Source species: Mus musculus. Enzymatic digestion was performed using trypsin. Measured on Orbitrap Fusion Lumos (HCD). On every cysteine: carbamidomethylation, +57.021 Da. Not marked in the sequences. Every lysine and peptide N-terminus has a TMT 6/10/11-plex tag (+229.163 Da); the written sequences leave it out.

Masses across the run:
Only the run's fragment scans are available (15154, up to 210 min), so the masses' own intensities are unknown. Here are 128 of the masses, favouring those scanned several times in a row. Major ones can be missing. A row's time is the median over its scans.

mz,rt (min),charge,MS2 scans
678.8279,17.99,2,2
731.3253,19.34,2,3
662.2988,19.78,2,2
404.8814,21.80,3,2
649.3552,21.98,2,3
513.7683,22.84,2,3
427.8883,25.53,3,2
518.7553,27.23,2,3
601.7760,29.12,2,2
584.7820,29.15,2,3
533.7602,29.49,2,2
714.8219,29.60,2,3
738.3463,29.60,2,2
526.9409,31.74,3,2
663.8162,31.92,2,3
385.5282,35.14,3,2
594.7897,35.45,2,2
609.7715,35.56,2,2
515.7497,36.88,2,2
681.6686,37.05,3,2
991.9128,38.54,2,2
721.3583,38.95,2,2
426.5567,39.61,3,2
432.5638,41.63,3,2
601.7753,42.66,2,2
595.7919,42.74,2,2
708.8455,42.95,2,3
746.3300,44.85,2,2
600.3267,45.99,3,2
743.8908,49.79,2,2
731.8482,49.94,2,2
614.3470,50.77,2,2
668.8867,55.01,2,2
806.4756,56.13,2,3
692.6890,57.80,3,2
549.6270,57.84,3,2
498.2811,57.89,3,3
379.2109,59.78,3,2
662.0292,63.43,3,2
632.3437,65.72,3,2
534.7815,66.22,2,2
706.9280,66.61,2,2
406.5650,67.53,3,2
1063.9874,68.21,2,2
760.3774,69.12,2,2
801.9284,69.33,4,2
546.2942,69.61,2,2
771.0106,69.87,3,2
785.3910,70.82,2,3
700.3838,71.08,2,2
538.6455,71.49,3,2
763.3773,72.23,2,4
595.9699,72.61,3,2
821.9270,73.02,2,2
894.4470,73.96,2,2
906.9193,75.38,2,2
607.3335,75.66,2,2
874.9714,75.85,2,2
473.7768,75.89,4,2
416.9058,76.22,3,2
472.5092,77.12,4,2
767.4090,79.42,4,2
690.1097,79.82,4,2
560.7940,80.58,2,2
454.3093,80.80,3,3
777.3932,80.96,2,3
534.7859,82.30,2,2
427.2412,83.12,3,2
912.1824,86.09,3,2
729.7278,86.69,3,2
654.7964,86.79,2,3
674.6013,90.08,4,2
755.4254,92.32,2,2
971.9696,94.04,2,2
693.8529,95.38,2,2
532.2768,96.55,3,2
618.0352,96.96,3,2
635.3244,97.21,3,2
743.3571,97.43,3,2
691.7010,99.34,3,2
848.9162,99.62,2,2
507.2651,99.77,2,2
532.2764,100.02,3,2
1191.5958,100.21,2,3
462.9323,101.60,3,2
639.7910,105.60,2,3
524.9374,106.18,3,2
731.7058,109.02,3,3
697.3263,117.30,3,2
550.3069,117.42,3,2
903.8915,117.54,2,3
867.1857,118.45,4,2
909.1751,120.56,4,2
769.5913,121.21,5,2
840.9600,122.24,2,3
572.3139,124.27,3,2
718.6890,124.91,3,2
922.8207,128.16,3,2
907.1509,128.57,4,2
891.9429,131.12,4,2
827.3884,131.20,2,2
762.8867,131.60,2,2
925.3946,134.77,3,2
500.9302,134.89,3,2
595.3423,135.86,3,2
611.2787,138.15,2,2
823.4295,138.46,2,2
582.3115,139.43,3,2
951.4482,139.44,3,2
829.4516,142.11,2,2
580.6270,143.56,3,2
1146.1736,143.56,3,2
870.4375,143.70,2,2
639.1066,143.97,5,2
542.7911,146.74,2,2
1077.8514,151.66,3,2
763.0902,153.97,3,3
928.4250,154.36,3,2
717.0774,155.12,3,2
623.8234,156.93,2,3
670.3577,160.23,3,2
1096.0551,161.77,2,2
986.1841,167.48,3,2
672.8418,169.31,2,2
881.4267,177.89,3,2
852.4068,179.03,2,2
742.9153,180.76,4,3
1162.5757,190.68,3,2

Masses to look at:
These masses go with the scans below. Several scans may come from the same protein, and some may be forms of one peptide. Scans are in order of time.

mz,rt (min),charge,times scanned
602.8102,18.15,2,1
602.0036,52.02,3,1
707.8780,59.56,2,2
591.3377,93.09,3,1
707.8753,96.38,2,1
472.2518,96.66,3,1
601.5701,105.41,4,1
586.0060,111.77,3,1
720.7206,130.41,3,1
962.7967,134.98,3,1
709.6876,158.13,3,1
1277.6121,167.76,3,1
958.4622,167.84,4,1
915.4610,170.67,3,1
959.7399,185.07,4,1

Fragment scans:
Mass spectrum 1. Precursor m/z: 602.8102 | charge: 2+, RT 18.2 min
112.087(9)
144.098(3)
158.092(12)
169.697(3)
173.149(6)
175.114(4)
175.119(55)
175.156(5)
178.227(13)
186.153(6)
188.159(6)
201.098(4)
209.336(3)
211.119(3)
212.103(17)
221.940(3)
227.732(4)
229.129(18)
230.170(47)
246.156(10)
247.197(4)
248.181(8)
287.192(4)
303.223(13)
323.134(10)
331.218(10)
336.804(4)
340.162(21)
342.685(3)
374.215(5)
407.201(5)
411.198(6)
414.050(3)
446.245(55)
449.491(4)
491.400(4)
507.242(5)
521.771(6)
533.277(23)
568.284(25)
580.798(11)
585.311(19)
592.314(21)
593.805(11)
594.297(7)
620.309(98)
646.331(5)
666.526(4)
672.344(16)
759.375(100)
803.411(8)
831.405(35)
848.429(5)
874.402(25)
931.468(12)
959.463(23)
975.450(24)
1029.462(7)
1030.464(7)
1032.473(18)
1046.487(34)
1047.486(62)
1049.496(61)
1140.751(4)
Peak annotations:
175.119  y1+ +R
246.156  y2+ +A
374.215  y3+ +Q
585.311  y5+ +PN
672.344  y6+ +S
759.375  y7+ +S
874.402  y8+ +D
331.218  b1+ +T
446.245  b2+ +D
533.277  b3+ +S
620.309  b4+ +S
831.405  b6+ +PN
959.463  b7+ +Q
158.092  y1-NH3+
229.129  y2-NH3+
568.284  y5-NH3+
303.223  a1+
592.314  a4+
803.411  a6+
931.468  a7+
593.805  parent-H2O++
594.297  parent-NH3++
212.103  int. PN
340.162  int. PNQ
411.198  int. PNQA
112.087  immonium R-NH3
230.170  tag ion
Call: TDSSPNQAR
Certainty: very high
Runners-up: none found

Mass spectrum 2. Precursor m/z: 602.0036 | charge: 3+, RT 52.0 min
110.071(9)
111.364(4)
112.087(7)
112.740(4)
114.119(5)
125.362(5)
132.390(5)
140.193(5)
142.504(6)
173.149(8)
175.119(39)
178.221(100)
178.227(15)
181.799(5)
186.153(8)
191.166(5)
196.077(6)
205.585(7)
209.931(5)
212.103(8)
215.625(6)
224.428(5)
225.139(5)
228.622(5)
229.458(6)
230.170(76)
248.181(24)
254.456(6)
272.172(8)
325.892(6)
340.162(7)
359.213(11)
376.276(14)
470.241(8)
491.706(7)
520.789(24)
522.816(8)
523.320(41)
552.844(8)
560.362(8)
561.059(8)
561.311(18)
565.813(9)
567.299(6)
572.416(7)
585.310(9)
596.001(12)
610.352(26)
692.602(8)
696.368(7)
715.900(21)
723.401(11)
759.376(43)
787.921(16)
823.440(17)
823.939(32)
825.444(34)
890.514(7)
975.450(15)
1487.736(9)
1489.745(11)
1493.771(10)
Relative to scan 1, the neutral mass is about 599.38 Da heavier. The peaks in common include that scan's y1+, y5+ and y7+.
Peak annotations:
175.119  y1+ +R
585.310  y5+
759.376  y7+ +SS
975.450  y9+ +TD
723.401  y11++ +LK
359.213  b1+ +E
523.320  b5++
610.352  b7++ +SS
715.900  b9++ +PN
596.001  parent-H2O+++
340.162  int. PNQ
112.087  immonium R-NH3
230.170  tag ion
Call: ELKTDSSPNQAR
Certainty: very high
Runners-up: none found

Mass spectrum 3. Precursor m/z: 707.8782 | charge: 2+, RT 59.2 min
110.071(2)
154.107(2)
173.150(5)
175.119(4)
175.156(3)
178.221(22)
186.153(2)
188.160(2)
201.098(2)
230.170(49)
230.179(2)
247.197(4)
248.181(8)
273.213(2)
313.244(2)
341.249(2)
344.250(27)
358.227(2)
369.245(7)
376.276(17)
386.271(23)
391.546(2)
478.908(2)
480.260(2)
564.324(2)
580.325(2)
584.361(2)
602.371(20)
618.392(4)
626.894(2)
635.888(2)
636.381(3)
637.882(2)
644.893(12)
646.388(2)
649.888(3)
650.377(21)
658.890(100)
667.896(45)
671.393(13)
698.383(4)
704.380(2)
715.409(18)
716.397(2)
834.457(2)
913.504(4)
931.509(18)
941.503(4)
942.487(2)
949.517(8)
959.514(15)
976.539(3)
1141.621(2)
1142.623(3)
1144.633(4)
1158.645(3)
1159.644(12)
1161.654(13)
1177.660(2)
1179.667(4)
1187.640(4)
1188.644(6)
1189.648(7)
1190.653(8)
Peak annotations:
376.276  y1+ +K
602.371  y3+ +PE
386.271  b1+ +R
646.388  b3+ +PY
584.361  y3-H2O+
671.393  y4-H3PO4+
834.457  y5-H3PO4+
931.509  y6-H3PO4+
715.409  b4-H3PO4+
941.503  b6-H3PO4+
618.392  a3+
658.890  parent-H3PO4++
230.170  tag ion
Call: RPYS(ph)PEK
Certainty: very high
Runners-up: none found

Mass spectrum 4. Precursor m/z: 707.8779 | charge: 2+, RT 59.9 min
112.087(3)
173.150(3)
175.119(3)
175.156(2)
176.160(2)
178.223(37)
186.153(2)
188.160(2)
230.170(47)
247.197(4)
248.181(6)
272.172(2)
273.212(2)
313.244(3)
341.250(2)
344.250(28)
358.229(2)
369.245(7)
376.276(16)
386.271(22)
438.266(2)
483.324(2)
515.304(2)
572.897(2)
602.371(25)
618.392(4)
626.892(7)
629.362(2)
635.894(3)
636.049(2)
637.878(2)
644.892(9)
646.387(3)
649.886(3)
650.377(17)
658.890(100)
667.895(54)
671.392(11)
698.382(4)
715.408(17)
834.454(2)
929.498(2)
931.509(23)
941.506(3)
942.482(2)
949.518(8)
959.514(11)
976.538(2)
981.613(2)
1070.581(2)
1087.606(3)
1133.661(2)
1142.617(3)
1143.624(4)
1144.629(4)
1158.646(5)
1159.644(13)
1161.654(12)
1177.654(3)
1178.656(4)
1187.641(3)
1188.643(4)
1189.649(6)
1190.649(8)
Same precursor as scan 3. Recurring here: scan 3's b1+, b3+, y1+ and y3+.
Peak annotations:
376.276  y1+ +K
602.371  y3+ +PE
386.271  b1+ +R
483.324  b2+ +P
646.387  b3+ +Y
671.392  y4-H3PO4+
834.454  y5-H3PO4+
931.509  y6-H3PO4+
629.362  b3-NH3+
715.408  b4-H3PO4+
941.506  b6-H3PO4+
618.392  a3+
658.890  parent-H3PO4++
112.087  immonium R-NH3
230.170  tag ion
Call: RPYS(ph)PEK
Certainty: very high
Runners-up: none found

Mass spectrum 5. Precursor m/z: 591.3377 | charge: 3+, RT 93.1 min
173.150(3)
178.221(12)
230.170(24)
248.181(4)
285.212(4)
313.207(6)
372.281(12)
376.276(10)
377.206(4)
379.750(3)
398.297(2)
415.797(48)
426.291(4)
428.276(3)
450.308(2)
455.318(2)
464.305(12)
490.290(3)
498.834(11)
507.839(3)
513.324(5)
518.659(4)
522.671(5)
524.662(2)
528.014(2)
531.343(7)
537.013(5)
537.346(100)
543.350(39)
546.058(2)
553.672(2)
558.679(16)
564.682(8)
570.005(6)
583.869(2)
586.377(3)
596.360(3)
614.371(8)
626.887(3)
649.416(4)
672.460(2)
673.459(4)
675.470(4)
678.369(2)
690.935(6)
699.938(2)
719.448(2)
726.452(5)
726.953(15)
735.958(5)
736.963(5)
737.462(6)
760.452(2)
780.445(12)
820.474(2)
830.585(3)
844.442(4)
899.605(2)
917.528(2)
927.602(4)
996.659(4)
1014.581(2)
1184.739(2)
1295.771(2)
Peak annotations:
376.276  y1+ +K
830.585  y3+ +PK
415.797  y3++
377.206  b1+ +M(ox)
490.290  b2+ +I
678.369  b4+ +ST
899.605  y4-H3PO4+
450.308  y4-H3PO4++
996.659  y5-H3PO4+
498.834  y5-H3PO4++
1184.739  y7-H3PO4+
649.416  y8-H3PO4++
426.291  b2-CH4SO+
513.324  b3-CH4SO+
614.371  b4-CH4SO+
844.442  b6-H3PO4+
558.679  parent-H3PO4+++
570.005  parent-CH4SO+++
230.170  tag ion
Call: M(ox)ISTPS(ph)PKK
Certainty: very high
Runners-up: none found

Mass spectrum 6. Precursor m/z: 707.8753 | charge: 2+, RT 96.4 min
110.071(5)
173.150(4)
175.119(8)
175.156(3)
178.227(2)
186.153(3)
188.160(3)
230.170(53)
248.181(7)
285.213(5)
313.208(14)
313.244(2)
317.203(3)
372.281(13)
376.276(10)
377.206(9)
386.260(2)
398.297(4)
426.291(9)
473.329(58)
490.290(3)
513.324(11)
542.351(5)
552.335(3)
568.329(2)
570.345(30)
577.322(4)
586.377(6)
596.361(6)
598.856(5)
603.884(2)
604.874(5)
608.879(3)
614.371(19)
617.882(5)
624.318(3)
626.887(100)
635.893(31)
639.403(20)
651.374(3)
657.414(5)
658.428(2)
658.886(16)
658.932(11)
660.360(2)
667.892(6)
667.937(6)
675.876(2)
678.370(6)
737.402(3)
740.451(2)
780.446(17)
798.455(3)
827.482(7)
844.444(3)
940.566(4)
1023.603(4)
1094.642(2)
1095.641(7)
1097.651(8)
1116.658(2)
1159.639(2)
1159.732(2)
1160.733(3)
Relative to scan 5, this peptide measures about 357.26 Da lighter. The peaks in common include that scan's b1+, b2+, b4+ and y1+. Shifted by that mass: that scan's y3+ to 473.329 (y2+ here).
Peak annotations:
376.276  y1+ +K
473.329  y2+ +P
377.206  b1+ +M(ox)
490.290  b2+ +I
577.322  b3+ +S
678.370  b4+ +T
542.351  y3-H3PO4+
639.403  y4-H3PO4+
740.451  y5-H3PO4+
827.482  y6-H3PO4+
940.566  y7-H3PO4+
426.291  b2-CH4SO+
513.324  b3-CH4SO+
614.371  b4-CH4SO+
660.360  b4-H2O+
844.444  b6-H3PO4+
658.886  parent-H3PO4++
675.876  parent-CH4SO++
230.170  tag ion
Call: M(ox)ISTPS(ph)PK
Certainty: high
Runners-up: M(ox)IST(ph)PSPK - very low
These differ only in where the modification sits.

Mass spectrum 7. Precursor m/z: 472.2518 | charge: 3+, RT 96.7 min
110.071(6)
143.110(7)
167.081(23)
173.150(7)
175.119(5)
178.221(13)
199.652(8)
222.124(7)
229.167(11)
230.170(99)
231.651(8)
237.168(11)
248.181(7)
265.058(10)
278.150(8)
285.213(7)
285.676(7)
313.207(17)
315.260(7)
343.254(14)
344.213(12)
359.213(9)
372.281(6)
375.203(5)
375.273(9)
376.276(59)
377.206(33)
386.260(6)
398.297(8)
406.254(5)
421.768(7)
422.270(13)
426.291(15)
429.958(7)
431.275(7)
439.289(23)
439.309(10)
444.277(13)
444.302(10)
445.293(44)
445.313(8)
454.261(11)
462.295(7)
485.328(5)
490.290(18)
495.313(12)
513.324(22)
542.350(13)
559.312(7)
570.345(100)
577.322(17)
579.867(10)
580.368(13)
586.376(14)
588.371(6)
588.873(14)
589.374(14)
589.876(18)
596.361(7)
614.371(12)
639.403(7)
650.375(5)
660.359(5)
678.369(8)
The same neutral mass as scan 6, in a different charge state and at about the same time. Recurring here: that scan's b1+, b2+, b3+, b4+ and y1+.
Peak annotations:
376.276  y1+ +K
237.168  y2++ +P
377.206  b1+ +M(ox)
490.290  b2+ +I
577.322  b3+ +S
678.369  b4+ +T
542.350  y3-H3PO4+
639.403  y4-H3PO4+
426.291  b2-CH4SO+
513.324  b3-CH4SO+
559.312  b3-H2O+
614.371  b4-CH4SO+
660.359  b4-H2O+
462.295  a2+
650.375  a4+
230.170  tag ion
Call: M(ox)ISTPS(ph)PK
Certainty: very high
Runners-up: none found

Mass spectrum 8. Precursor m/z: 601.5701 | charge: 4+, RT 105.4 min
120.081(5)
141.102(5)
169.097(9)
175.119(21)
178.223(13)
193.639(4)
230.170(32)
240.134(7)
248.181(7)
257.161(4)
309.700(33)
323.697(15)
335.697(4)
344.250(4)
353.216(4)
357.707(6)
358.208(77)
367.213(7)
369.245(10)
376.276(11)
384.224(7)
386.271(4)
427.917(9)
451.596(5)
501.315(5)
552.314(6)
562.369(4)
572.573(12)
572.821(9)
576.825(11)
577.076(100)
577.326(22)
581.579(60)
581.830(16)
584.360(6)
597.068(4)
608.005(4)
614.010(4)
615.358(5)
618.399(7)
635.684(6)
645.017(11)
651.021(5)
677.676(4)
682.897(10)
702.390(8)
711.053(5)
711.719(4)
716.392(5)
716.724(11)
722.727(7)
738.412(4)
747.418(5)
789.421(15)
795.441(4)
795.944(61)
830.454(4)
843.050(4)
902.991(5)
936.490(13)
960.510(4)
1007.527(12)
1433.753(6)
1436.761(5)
Peak annotations:
175.119  y1+ +R
501.315  y4+ +QVV
615.358  y5+ +N
702.390  y6+ +S
789.421  y7+ +S
936.490  y8+ +F
1007.527  y9+ +A
682.897  y10++ +K
747.418  y11++ +E
795.944  y12++ +P
386.271  b1+ +R
193.639  b1++
323.697  b3++ +PY
677.676  b13+++
257.161  y2-NH3+
738.412  y11-H2O++
830.454  y13-H3PO4++
960.510  y15-H3PO4++
358.208  b4-H3PO4++
902.991  b12-H3PO4++
618.399  a3+
577.076  parent-H3PO4++++
597.068  parent-H2O++++
584.360  int. PEK
120.081  immonium F
230.170  tag ion
577.326  parent-H3PO4++++ isotope
Call: RPYS(ph)PEKAFSSNQVVR
Certainty: very high
Runners-up: none found

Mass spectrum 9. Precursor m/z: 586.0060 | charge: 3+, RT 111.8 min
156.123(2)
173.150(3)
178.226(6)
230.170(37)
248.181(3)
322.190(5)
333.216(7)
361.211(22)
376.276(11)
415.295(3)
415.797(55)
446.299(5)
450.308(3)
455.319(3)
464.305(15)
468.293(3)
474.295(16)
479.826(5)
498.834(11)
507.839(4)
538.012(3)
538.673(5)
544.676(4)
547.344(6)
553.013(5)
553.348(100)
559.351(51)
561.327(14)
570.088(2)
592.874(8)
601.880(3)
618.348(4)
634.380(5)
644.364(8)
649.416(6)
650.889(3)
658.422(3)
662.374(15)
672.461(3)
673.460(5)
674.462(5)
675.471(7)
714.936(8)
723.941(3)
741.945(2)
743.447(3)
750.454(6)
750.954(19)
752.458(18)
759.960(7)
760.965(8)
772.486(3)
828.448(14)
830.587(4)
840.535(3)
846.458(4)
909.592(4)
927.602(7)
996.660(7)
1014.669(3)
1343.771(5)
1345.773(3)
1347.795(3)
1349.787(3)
Against scan 5, the neutral mass is about 16.00 Da lighter. Shared peaks include that scan's y1+, y3+ and y3++. Moved by the same mass: that scan's b1+ to 361.211, b2+ to 474.295, b4+ to 662.374.
Peak annotations:
376.276  y1+ +K
830.587  y3+ +PK
415.797  y3++
361.211  b1+ +M
474.295  b2+ +I
561.327  b3+ +S
662.374  b4+ +T
450.308  y4-H3PO4++
996.660  y5-H3PO4+
498.834  y5-H3PO4++
592.874  y7-H3PO4++
649.416  y8-H3PO4++
644.364  b4-H2O+
828.448  b6-H3PO4+
333.216  a1+
446.299  a2+
634.380  a4+
553.348  parent-H3PO4+++
455.319  int. PK
230.170  tag ion
Call: MISTPS(ph)PKK
Certainty: very high
Runners-up: none found

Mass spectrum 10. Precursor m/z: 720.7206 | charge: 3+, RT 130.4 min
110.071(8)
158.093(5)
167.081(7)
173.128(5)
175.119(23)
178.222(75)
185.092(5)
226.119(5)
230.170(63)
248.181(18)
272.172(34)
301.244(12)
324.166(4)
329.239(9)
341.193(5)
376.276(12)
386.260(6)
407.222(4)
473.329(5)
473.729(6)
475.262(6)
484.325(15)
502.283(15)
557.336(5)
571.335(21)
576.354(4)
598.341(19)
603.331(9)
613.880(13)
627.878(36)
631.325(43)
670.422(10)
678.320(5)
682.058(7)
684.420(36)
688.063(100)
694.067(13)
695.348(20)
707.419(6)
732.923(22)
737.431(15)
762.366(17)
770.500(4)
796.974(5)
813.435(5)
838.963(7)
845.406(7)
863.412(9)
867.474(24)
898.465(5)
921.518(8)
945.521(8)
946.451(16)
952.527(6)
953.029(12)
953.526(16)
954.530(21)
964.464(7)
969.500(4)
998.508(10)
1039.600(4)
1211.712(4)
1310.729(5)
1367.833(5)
Peak annotations:
175.119  y1+ +R
272.172  y2+ +P
329.239  b1+ +V
386.260  b2+ +G
598.341  b4+ +PD
571.335  b7++ +GKE
627.878  b8++ +L
1367.833  b9+ +I
684.420  b9++
796.974  b11++ +PQ
158.093  y1-NH3+
341.193  y3-H3PO4+
695.348  y6-H3PO4+
921.518  y8-H3PO4+
732.923  y11-H3PO4++
838.963  y13-H3PO4++
867.474  y14-H3PO4++
301.244  a1+
688.063  parent-H3PO4+++
226.119  int. PQ
230.170  tag ion
Call: VGPDGKELIPQES(ph)PR
Certainty: very high
Runners-up: none found

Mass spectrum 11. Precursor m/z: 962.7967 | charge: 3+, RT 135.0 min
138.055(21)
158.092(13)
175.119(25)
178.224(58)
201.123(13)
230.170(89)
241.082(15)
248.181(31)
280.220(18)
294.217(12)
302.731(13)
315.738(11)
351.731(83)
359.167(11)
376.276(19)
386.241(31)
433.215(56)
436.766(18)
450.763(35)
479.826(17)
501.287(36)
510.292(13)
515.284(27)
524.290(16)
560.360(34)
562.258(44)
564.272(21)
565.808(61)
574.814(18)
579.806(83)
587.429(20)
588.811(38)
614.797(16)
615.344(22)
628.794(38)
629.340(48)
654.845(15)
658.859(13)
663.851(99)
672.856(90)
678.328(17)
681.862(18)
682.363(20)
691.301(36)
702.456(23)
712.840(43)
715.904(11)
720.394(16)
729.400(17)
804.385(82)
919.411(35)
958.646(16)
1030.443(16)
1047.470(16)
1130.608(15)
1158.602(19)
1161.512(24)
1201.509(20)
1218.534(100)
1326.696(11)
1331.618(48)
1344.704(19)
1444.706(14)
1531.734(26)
Peak annotations:
175.119  y1+ +R
433.215  y4+ +GNS
562.258  y5+ +E
691.301  y6+ +E
804.385  y7+ +I
919.411  y8+ +D
1047.470  y9+ +Q
1161.512  y10+ +N
1218.534  y11+ +G
1331.618  y12+ +L
1444.706  y13+ +L
1531.734  y14+ +S
587.429  b1+ +K
294.217  b1++
702.456  b2+ +D
351.731  b2++
564.272  b5++ +S(ph)EE
628.794  b6++ +E
678.328  b7++ +V
158.092  y1-NH3+
359.167  y3-NH3+
1030.443  y9-NH3+
1201.509  y11-NH3+
386.241  b3-H3PO4++
450.763  b4-H3PO4++
515.284  b5-H3PO4++
1158.602  b6-H3PO4+
579.806  b6-H3PO4++
629.340  b7-H3PO4++
1344.704  b8-H3PO4+
672.856  b8-H3PO4++
712.840  b8-H2O++
729.400  b9-H3PO4++
201.123  int. SL
230.170  tag ion
Call: KDS(ph)EEEVSLLGNQDIEEGNSR
Certainty: very high
Runners-up: none found

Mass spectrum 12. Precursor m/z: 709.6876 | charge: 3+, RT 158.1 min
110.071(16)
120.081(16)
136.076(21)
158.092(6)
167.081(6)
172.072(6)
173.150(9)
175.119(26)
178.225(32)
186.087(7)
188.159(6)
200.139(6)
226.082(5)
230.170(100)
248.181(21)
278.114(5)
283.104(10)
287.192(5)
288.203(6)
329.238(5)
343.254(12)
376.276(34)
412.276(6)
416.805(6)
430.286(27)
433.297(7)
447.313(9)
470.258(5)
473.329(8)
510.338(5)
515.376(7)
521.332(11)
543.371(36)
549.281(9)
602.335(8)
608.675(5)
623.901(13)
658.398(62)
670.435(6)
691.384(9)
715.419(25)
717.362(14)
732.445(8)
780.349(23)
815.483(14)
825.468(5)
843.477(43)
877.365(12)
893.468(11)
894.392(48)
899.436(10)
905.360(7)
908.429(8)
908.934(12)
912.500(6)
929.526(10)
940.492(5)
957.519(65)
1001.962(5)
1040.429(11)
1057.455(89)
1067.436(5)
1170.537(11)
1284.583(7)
Peak annotations:
175.119  y1+ +R
288.203  y2+ +L
549.281  y4+ +CT
780.349  y6+ +AC
894.392  y7+ +N
1057.455  y8+ +Y
1170.537  y9+ +I
1284.583  y10+ +N
343.254  b1+ +L
430.286  b2+ +S
543.371  b3+ +L
658.398  b4+ +D
715.419  b5+ +G
843.477  b6+ +Q
957.519  b7+ +N
158.092  y1-NH3+
877.365  y7-NH3+
1040.429  y8-NH3+
412.276  b2-H2O+
825.468  b6-H2O+
940.492  b7-NH3+
515.376  a3+
815.483  a6+
929.526  a7+
186.087  int. GQ
278.114  int. YN
136.076  immonium Y
230.170  tag ion
Call: LSLDGQNIYNACCTLR
Certainty: very high
Runners-up: none found

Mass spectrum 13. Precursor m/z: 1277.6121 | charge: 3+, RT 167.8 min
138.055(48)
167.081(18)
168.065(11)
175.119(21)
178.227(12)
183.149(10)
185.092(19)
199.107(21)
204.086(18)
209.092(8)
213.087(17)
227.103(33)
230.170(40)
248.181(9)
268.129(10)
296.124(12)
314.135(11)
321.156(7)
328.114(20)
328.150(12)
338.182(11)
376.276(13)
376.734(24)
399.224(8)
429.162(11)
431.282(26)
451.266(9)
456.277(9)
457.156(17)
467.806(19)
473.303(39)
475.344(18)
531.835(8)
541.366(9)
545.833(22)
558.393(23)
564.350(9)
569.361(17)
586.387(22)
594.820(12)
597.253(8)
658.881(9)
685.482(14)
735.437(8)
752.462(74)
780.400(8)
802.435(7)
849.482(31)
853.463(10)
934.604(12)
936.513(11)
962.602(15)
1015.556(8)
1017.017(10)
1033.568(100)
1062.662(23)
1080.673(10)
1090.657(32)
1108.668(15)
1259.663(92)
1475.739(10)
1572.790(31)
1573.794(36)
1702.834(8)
Peak annotations:
175.119  y1+ +R
338.182  y2+ +Y
451.266  y3+ +I
564.350  y4+ +L
849.482  y7+ +PST
936.513  y8+ +S
1033.568  y9+ +P
1259.663  y11+ +PE
1475.739  y13+ +SE
1572.790  y14+ +P
473.303  b2+ +SR
586.387  b3+ +I
594.820  b8++
321.156  y2-NH3+
1015.556  y9-H2O+
456.277  b2-NH3+
569.361  b3-NH3+
752.462  b5-H3PO4+
376.734  b5-H3PO4++
962.602  b7-H3PO4+
1090.657  b8-H3PO4+
545.833  b8-H3PO4++
658.881  b10-H3PO4++
802.435  b13-H3PO4++
558.393  a3+
167.081  int. PS-H2O
185.092  int. PS
199.107  int. TP
209.092  int. PE-H2O
213.087  int. PD
227.103  int. PE
296.124  int. TPD-H2O
314.135  int. TPD
328.114  int. PDD
328.150  int. PET
399.224  int. PSTL
429.162  int. TPDD
457.156  int. PDDE
230.170  tag ion
1573.794  y14+ isotope
Call: SRIPS(ph)PLQPETEGTPDDEPSEPEPSPSTLIYR
Certainty: very high
Runners-up: none found

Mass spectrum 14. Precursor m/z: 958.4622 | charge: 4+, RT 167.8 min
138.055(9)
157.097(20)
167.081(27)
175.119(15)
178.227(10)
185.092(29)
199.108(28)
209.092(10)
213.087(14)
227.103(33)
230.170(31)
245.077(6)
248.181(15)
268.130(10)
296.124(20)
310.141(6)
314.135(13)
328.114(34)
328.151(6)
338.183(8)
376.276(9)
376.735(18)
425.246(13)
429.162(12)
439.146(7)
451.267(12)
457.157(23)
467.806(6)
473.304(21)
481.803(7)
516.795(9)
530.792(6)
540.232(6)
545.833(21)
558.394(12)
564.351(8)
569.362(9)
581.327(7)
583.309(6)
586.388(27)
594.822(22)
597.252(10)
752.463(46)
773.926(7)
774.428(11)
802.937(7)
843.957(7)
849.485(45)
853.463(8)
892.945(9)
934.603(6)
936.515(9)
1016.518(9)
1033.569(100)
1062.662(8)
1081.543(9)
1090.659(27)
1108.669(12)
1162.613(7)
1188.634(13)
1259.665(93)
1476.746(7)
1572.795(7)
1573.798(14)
Same neutral mass as scan 13, in a different charge state and at about the same time. Shared peaks include scan 13's y2+, y3+, y4+, y7+, y8+, y9+, y11+ and y14+.
Peak annotations:
175.119  y1+ +R
338.183  y2+ +Y
451.267  y3+ +I
564.351  y4+ +L
849.485  y7+ +PST
425.246  y7++
936.515  y8+ +S
1033.569  y9+ +P
1162.613  y10+ +E
1259.665  y11+ +P
1572.795  y14+ +PSE
473.304  b2+ +SR
586.388  b3+ +I
530.792  b7++
1188.634  b8+ +Q
594.822  b8++
569.362  b3-NH3+
752.463  b5-H3PO4+
376.735  b5-H3PO4++
481.803  b7-H3PO4++
1090.659  b8-H3PO4+
545.833  b8-H3PO4++
773.926  b12-H3PO4++
892.945  b14-H2O++
1016.518  b17-H3PO4++
558.394  a3+
157.097  int. PS-CO
167.081  int. PS-H2O
185.092  int. PS
199.108  int. TP
209.092  int. PE-H2O
213.087  int. PD
227.103  int. PE
245.077  int. DE
296.124  int. TPD-H2O
310.141  int. PET-H2O
314.135  int. TPD
328.114  int. PDD
328.151  int. PET
429.162  int. TPDD
457.157  int. PDDE
540.232  int. PSEPE
583.309  int. PSPSTL
230.170  tag ion
774.428  b12-H3PO4++ isotope
Call: SRIPS(ph)PLQPETEGTPDDEPSEPEPSPSTLIYR
Certainty: very high
Runners-up: none found

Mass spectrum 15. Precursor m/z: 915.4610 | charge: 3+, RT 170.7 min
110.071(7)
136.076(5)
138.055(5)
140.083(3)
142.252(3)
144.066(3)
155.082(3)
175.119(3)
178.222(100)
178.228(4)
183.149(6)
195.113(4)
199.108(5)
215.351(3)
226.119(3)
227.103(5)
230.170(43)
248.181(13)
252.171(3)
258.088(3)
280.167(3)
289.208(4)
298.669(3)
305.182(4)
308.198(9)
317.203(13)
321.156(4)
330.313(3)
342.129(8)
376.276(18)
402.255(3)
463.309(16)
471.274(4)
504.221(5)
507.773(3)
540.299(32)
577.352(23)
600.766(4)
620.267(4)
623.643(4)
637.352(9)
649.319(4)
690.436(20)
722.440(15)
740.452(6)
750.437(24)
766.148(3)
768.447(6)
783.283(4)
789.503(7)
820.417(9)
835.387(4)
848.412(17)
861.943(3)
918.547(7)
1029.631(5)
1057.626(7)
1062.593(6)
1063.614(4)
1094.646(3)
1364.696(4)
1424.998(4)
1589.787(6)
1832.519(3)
Peak annotations:
376.276  y1+ +K
463.309  y2+ +S
577.352  y3+ +N
690.436  y4+ +I
789.503  y5+ +V
918.547  y6+ +E
1062.593  y8+ +GS
1589.787  y13+
317.203  b1+ +S
471.274  b3+ +PG
848.412  b6+ +S(ph)PL
540.299  b4-H3PO4+
620.267  b4-H2O+
637.352  b5-H3PO4+
750.437  b6-H3PO4+
1057.626  b9-H3PO4+
289.208  a1+
820.417  a6+
308.198  int. PLP
342.129  int. PED
649.319  int. PPLPED
230.170  tag ion
Call: SPGS(ph)PLPPLPEDGEGSEVINSK
Certainty: very high
Runners-up: none found

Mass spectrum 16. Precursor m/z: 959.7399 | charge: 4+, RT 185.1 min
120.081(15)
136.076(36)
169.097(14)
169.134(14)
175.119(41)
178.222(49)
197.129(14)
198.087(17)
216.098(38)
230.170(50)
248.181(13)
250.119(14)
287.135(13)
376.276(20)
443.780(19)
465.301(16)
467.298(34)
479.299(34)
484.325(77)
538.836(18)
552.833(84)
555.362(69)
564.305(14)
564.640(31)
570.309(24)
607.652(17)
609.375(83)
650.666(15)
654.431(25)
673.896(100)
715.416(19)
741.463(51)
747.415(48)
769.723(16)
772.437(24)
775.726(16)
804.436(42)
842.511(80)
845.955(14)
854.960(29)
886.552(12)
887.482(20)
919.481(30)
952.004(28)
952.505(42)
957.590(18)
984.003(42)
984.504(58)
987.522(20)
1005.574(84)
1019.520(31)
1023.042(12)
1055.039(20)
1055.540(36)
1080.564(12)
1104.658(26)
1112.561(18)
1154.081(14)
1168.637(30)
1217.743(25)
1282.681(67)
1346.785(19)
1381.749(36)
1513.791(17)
Peak annotations:
175.119  y1+ +R
484.325  y4+ +PVL
555.362  y5+ +A
654.431  y6+ +V
741.463  y7+ +S
842.511  y8+ +T
1005.574  y9+ +Y
1168.637  y10+ +Y
1282.681  y11+ +N
1381.749  y12+ +V
886.552  b4+
443.780  b4++
957.590  b5+ +A
479.299  b5++
1104.658  b6+ +F
552.833  b6++
1217.743  b7+ +I
609.375  b7++
1346.785  b8+ +E
673.896  b8++
747.415  b9++ +M(ox)
804.436  b10++ +N
854.960  b11++ +T
919.481  b12++ +E
984.003  b13++ +E
1019.520  b14++ +A
1055.039  b15++ +A
467.298  y4-NH3+
845.955  b11-H2O++
1154.081  b17-NH3++
169.097  int. AP
169.134  int. PV-CO
197.129  int. PV
198.087  int. NT-H2O
216.098  int. NT
287.135  int. ANT
120.081  immonium F
136.076  immonium Y
230.170  tag ion
984.504  b13++ isotope
1055.540  b15++ isotope
Call: GKNQAFIEM(ox)NTEEAANTMVNYYTSVAPVLR
Certainty: very high
Runners-up: none found

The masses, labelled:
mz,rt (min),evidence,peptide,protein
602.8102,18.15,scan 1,TDSSPNQAR,Ptbp1
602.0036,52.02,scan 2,ELKTDSSPNQAR,Ptbp1
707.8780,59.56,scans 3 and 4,RPYS(ph)PEK,Ncbp3
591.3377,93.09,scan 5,M(ox)ISTPS(ph)PKK,Ncbp3
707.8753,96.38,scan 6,M(ox)ISTPS(ph)PK (site uncertain),Ncbp3
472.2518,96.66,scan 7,M(ox)ISTPS(ph)PK,Ncbp3
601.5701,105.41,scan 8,RPYS(ph)PEKAFSSNQVVR,Ncbp3
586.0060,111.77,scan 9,MISTPS(ph)PKK,Ncbp3
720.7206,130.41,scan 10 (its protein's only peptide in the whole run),VGPDGKELIPQES(ph)PR,Ess2 (rests on one peptide)
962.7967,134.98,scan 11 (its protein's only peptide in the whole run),KDS(ph)EEEVSLLGNQDIEEGNSR,Atp6v0a2 (rests on one peptide)
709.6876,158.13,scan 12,LSLDGQNIYNACCTLR,Ptbp1
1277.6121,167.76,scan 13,SRIPS(ph)PLQPETEGTPDDEPSEPEPSPSTLIYR,Lin37
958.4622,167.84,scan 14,SRIPS(ph)PLQPETEGTPDDEPSEPEPSPSTLIYR,Lin37
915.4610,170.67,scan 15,SPGS(ph)PLPPLPEDGEGSEVINSK,Lin37
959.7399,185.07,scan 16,GKNQAFIEM(ox)NTEEAANTMVNYYTSVAPVLR,Ptbp1

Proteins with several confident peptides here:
- Scans 1, 2, 12 and 16: 4 peptides of Polypyrimidine tract-binding protein 1 (Ptbp1, P17225). These scans cover residues 92-121, 134-145 and 238-253 of its 555 residues.
- Scans 3, 4, 5, 6, 7, 8 and 9: 4 peptides of Nuclear cap-binding protein subunit 3 (Ncbp3, Q8BZR9). These scans cover residues 405-413 and 492-507 of its 615 residues.
- Scans 13, 14 and 15: 2 peptides of Protein lin-37 homolog (Lin37, Q9D8N6). These scans cover residues 135-156 and 178-209 of its 246 residues.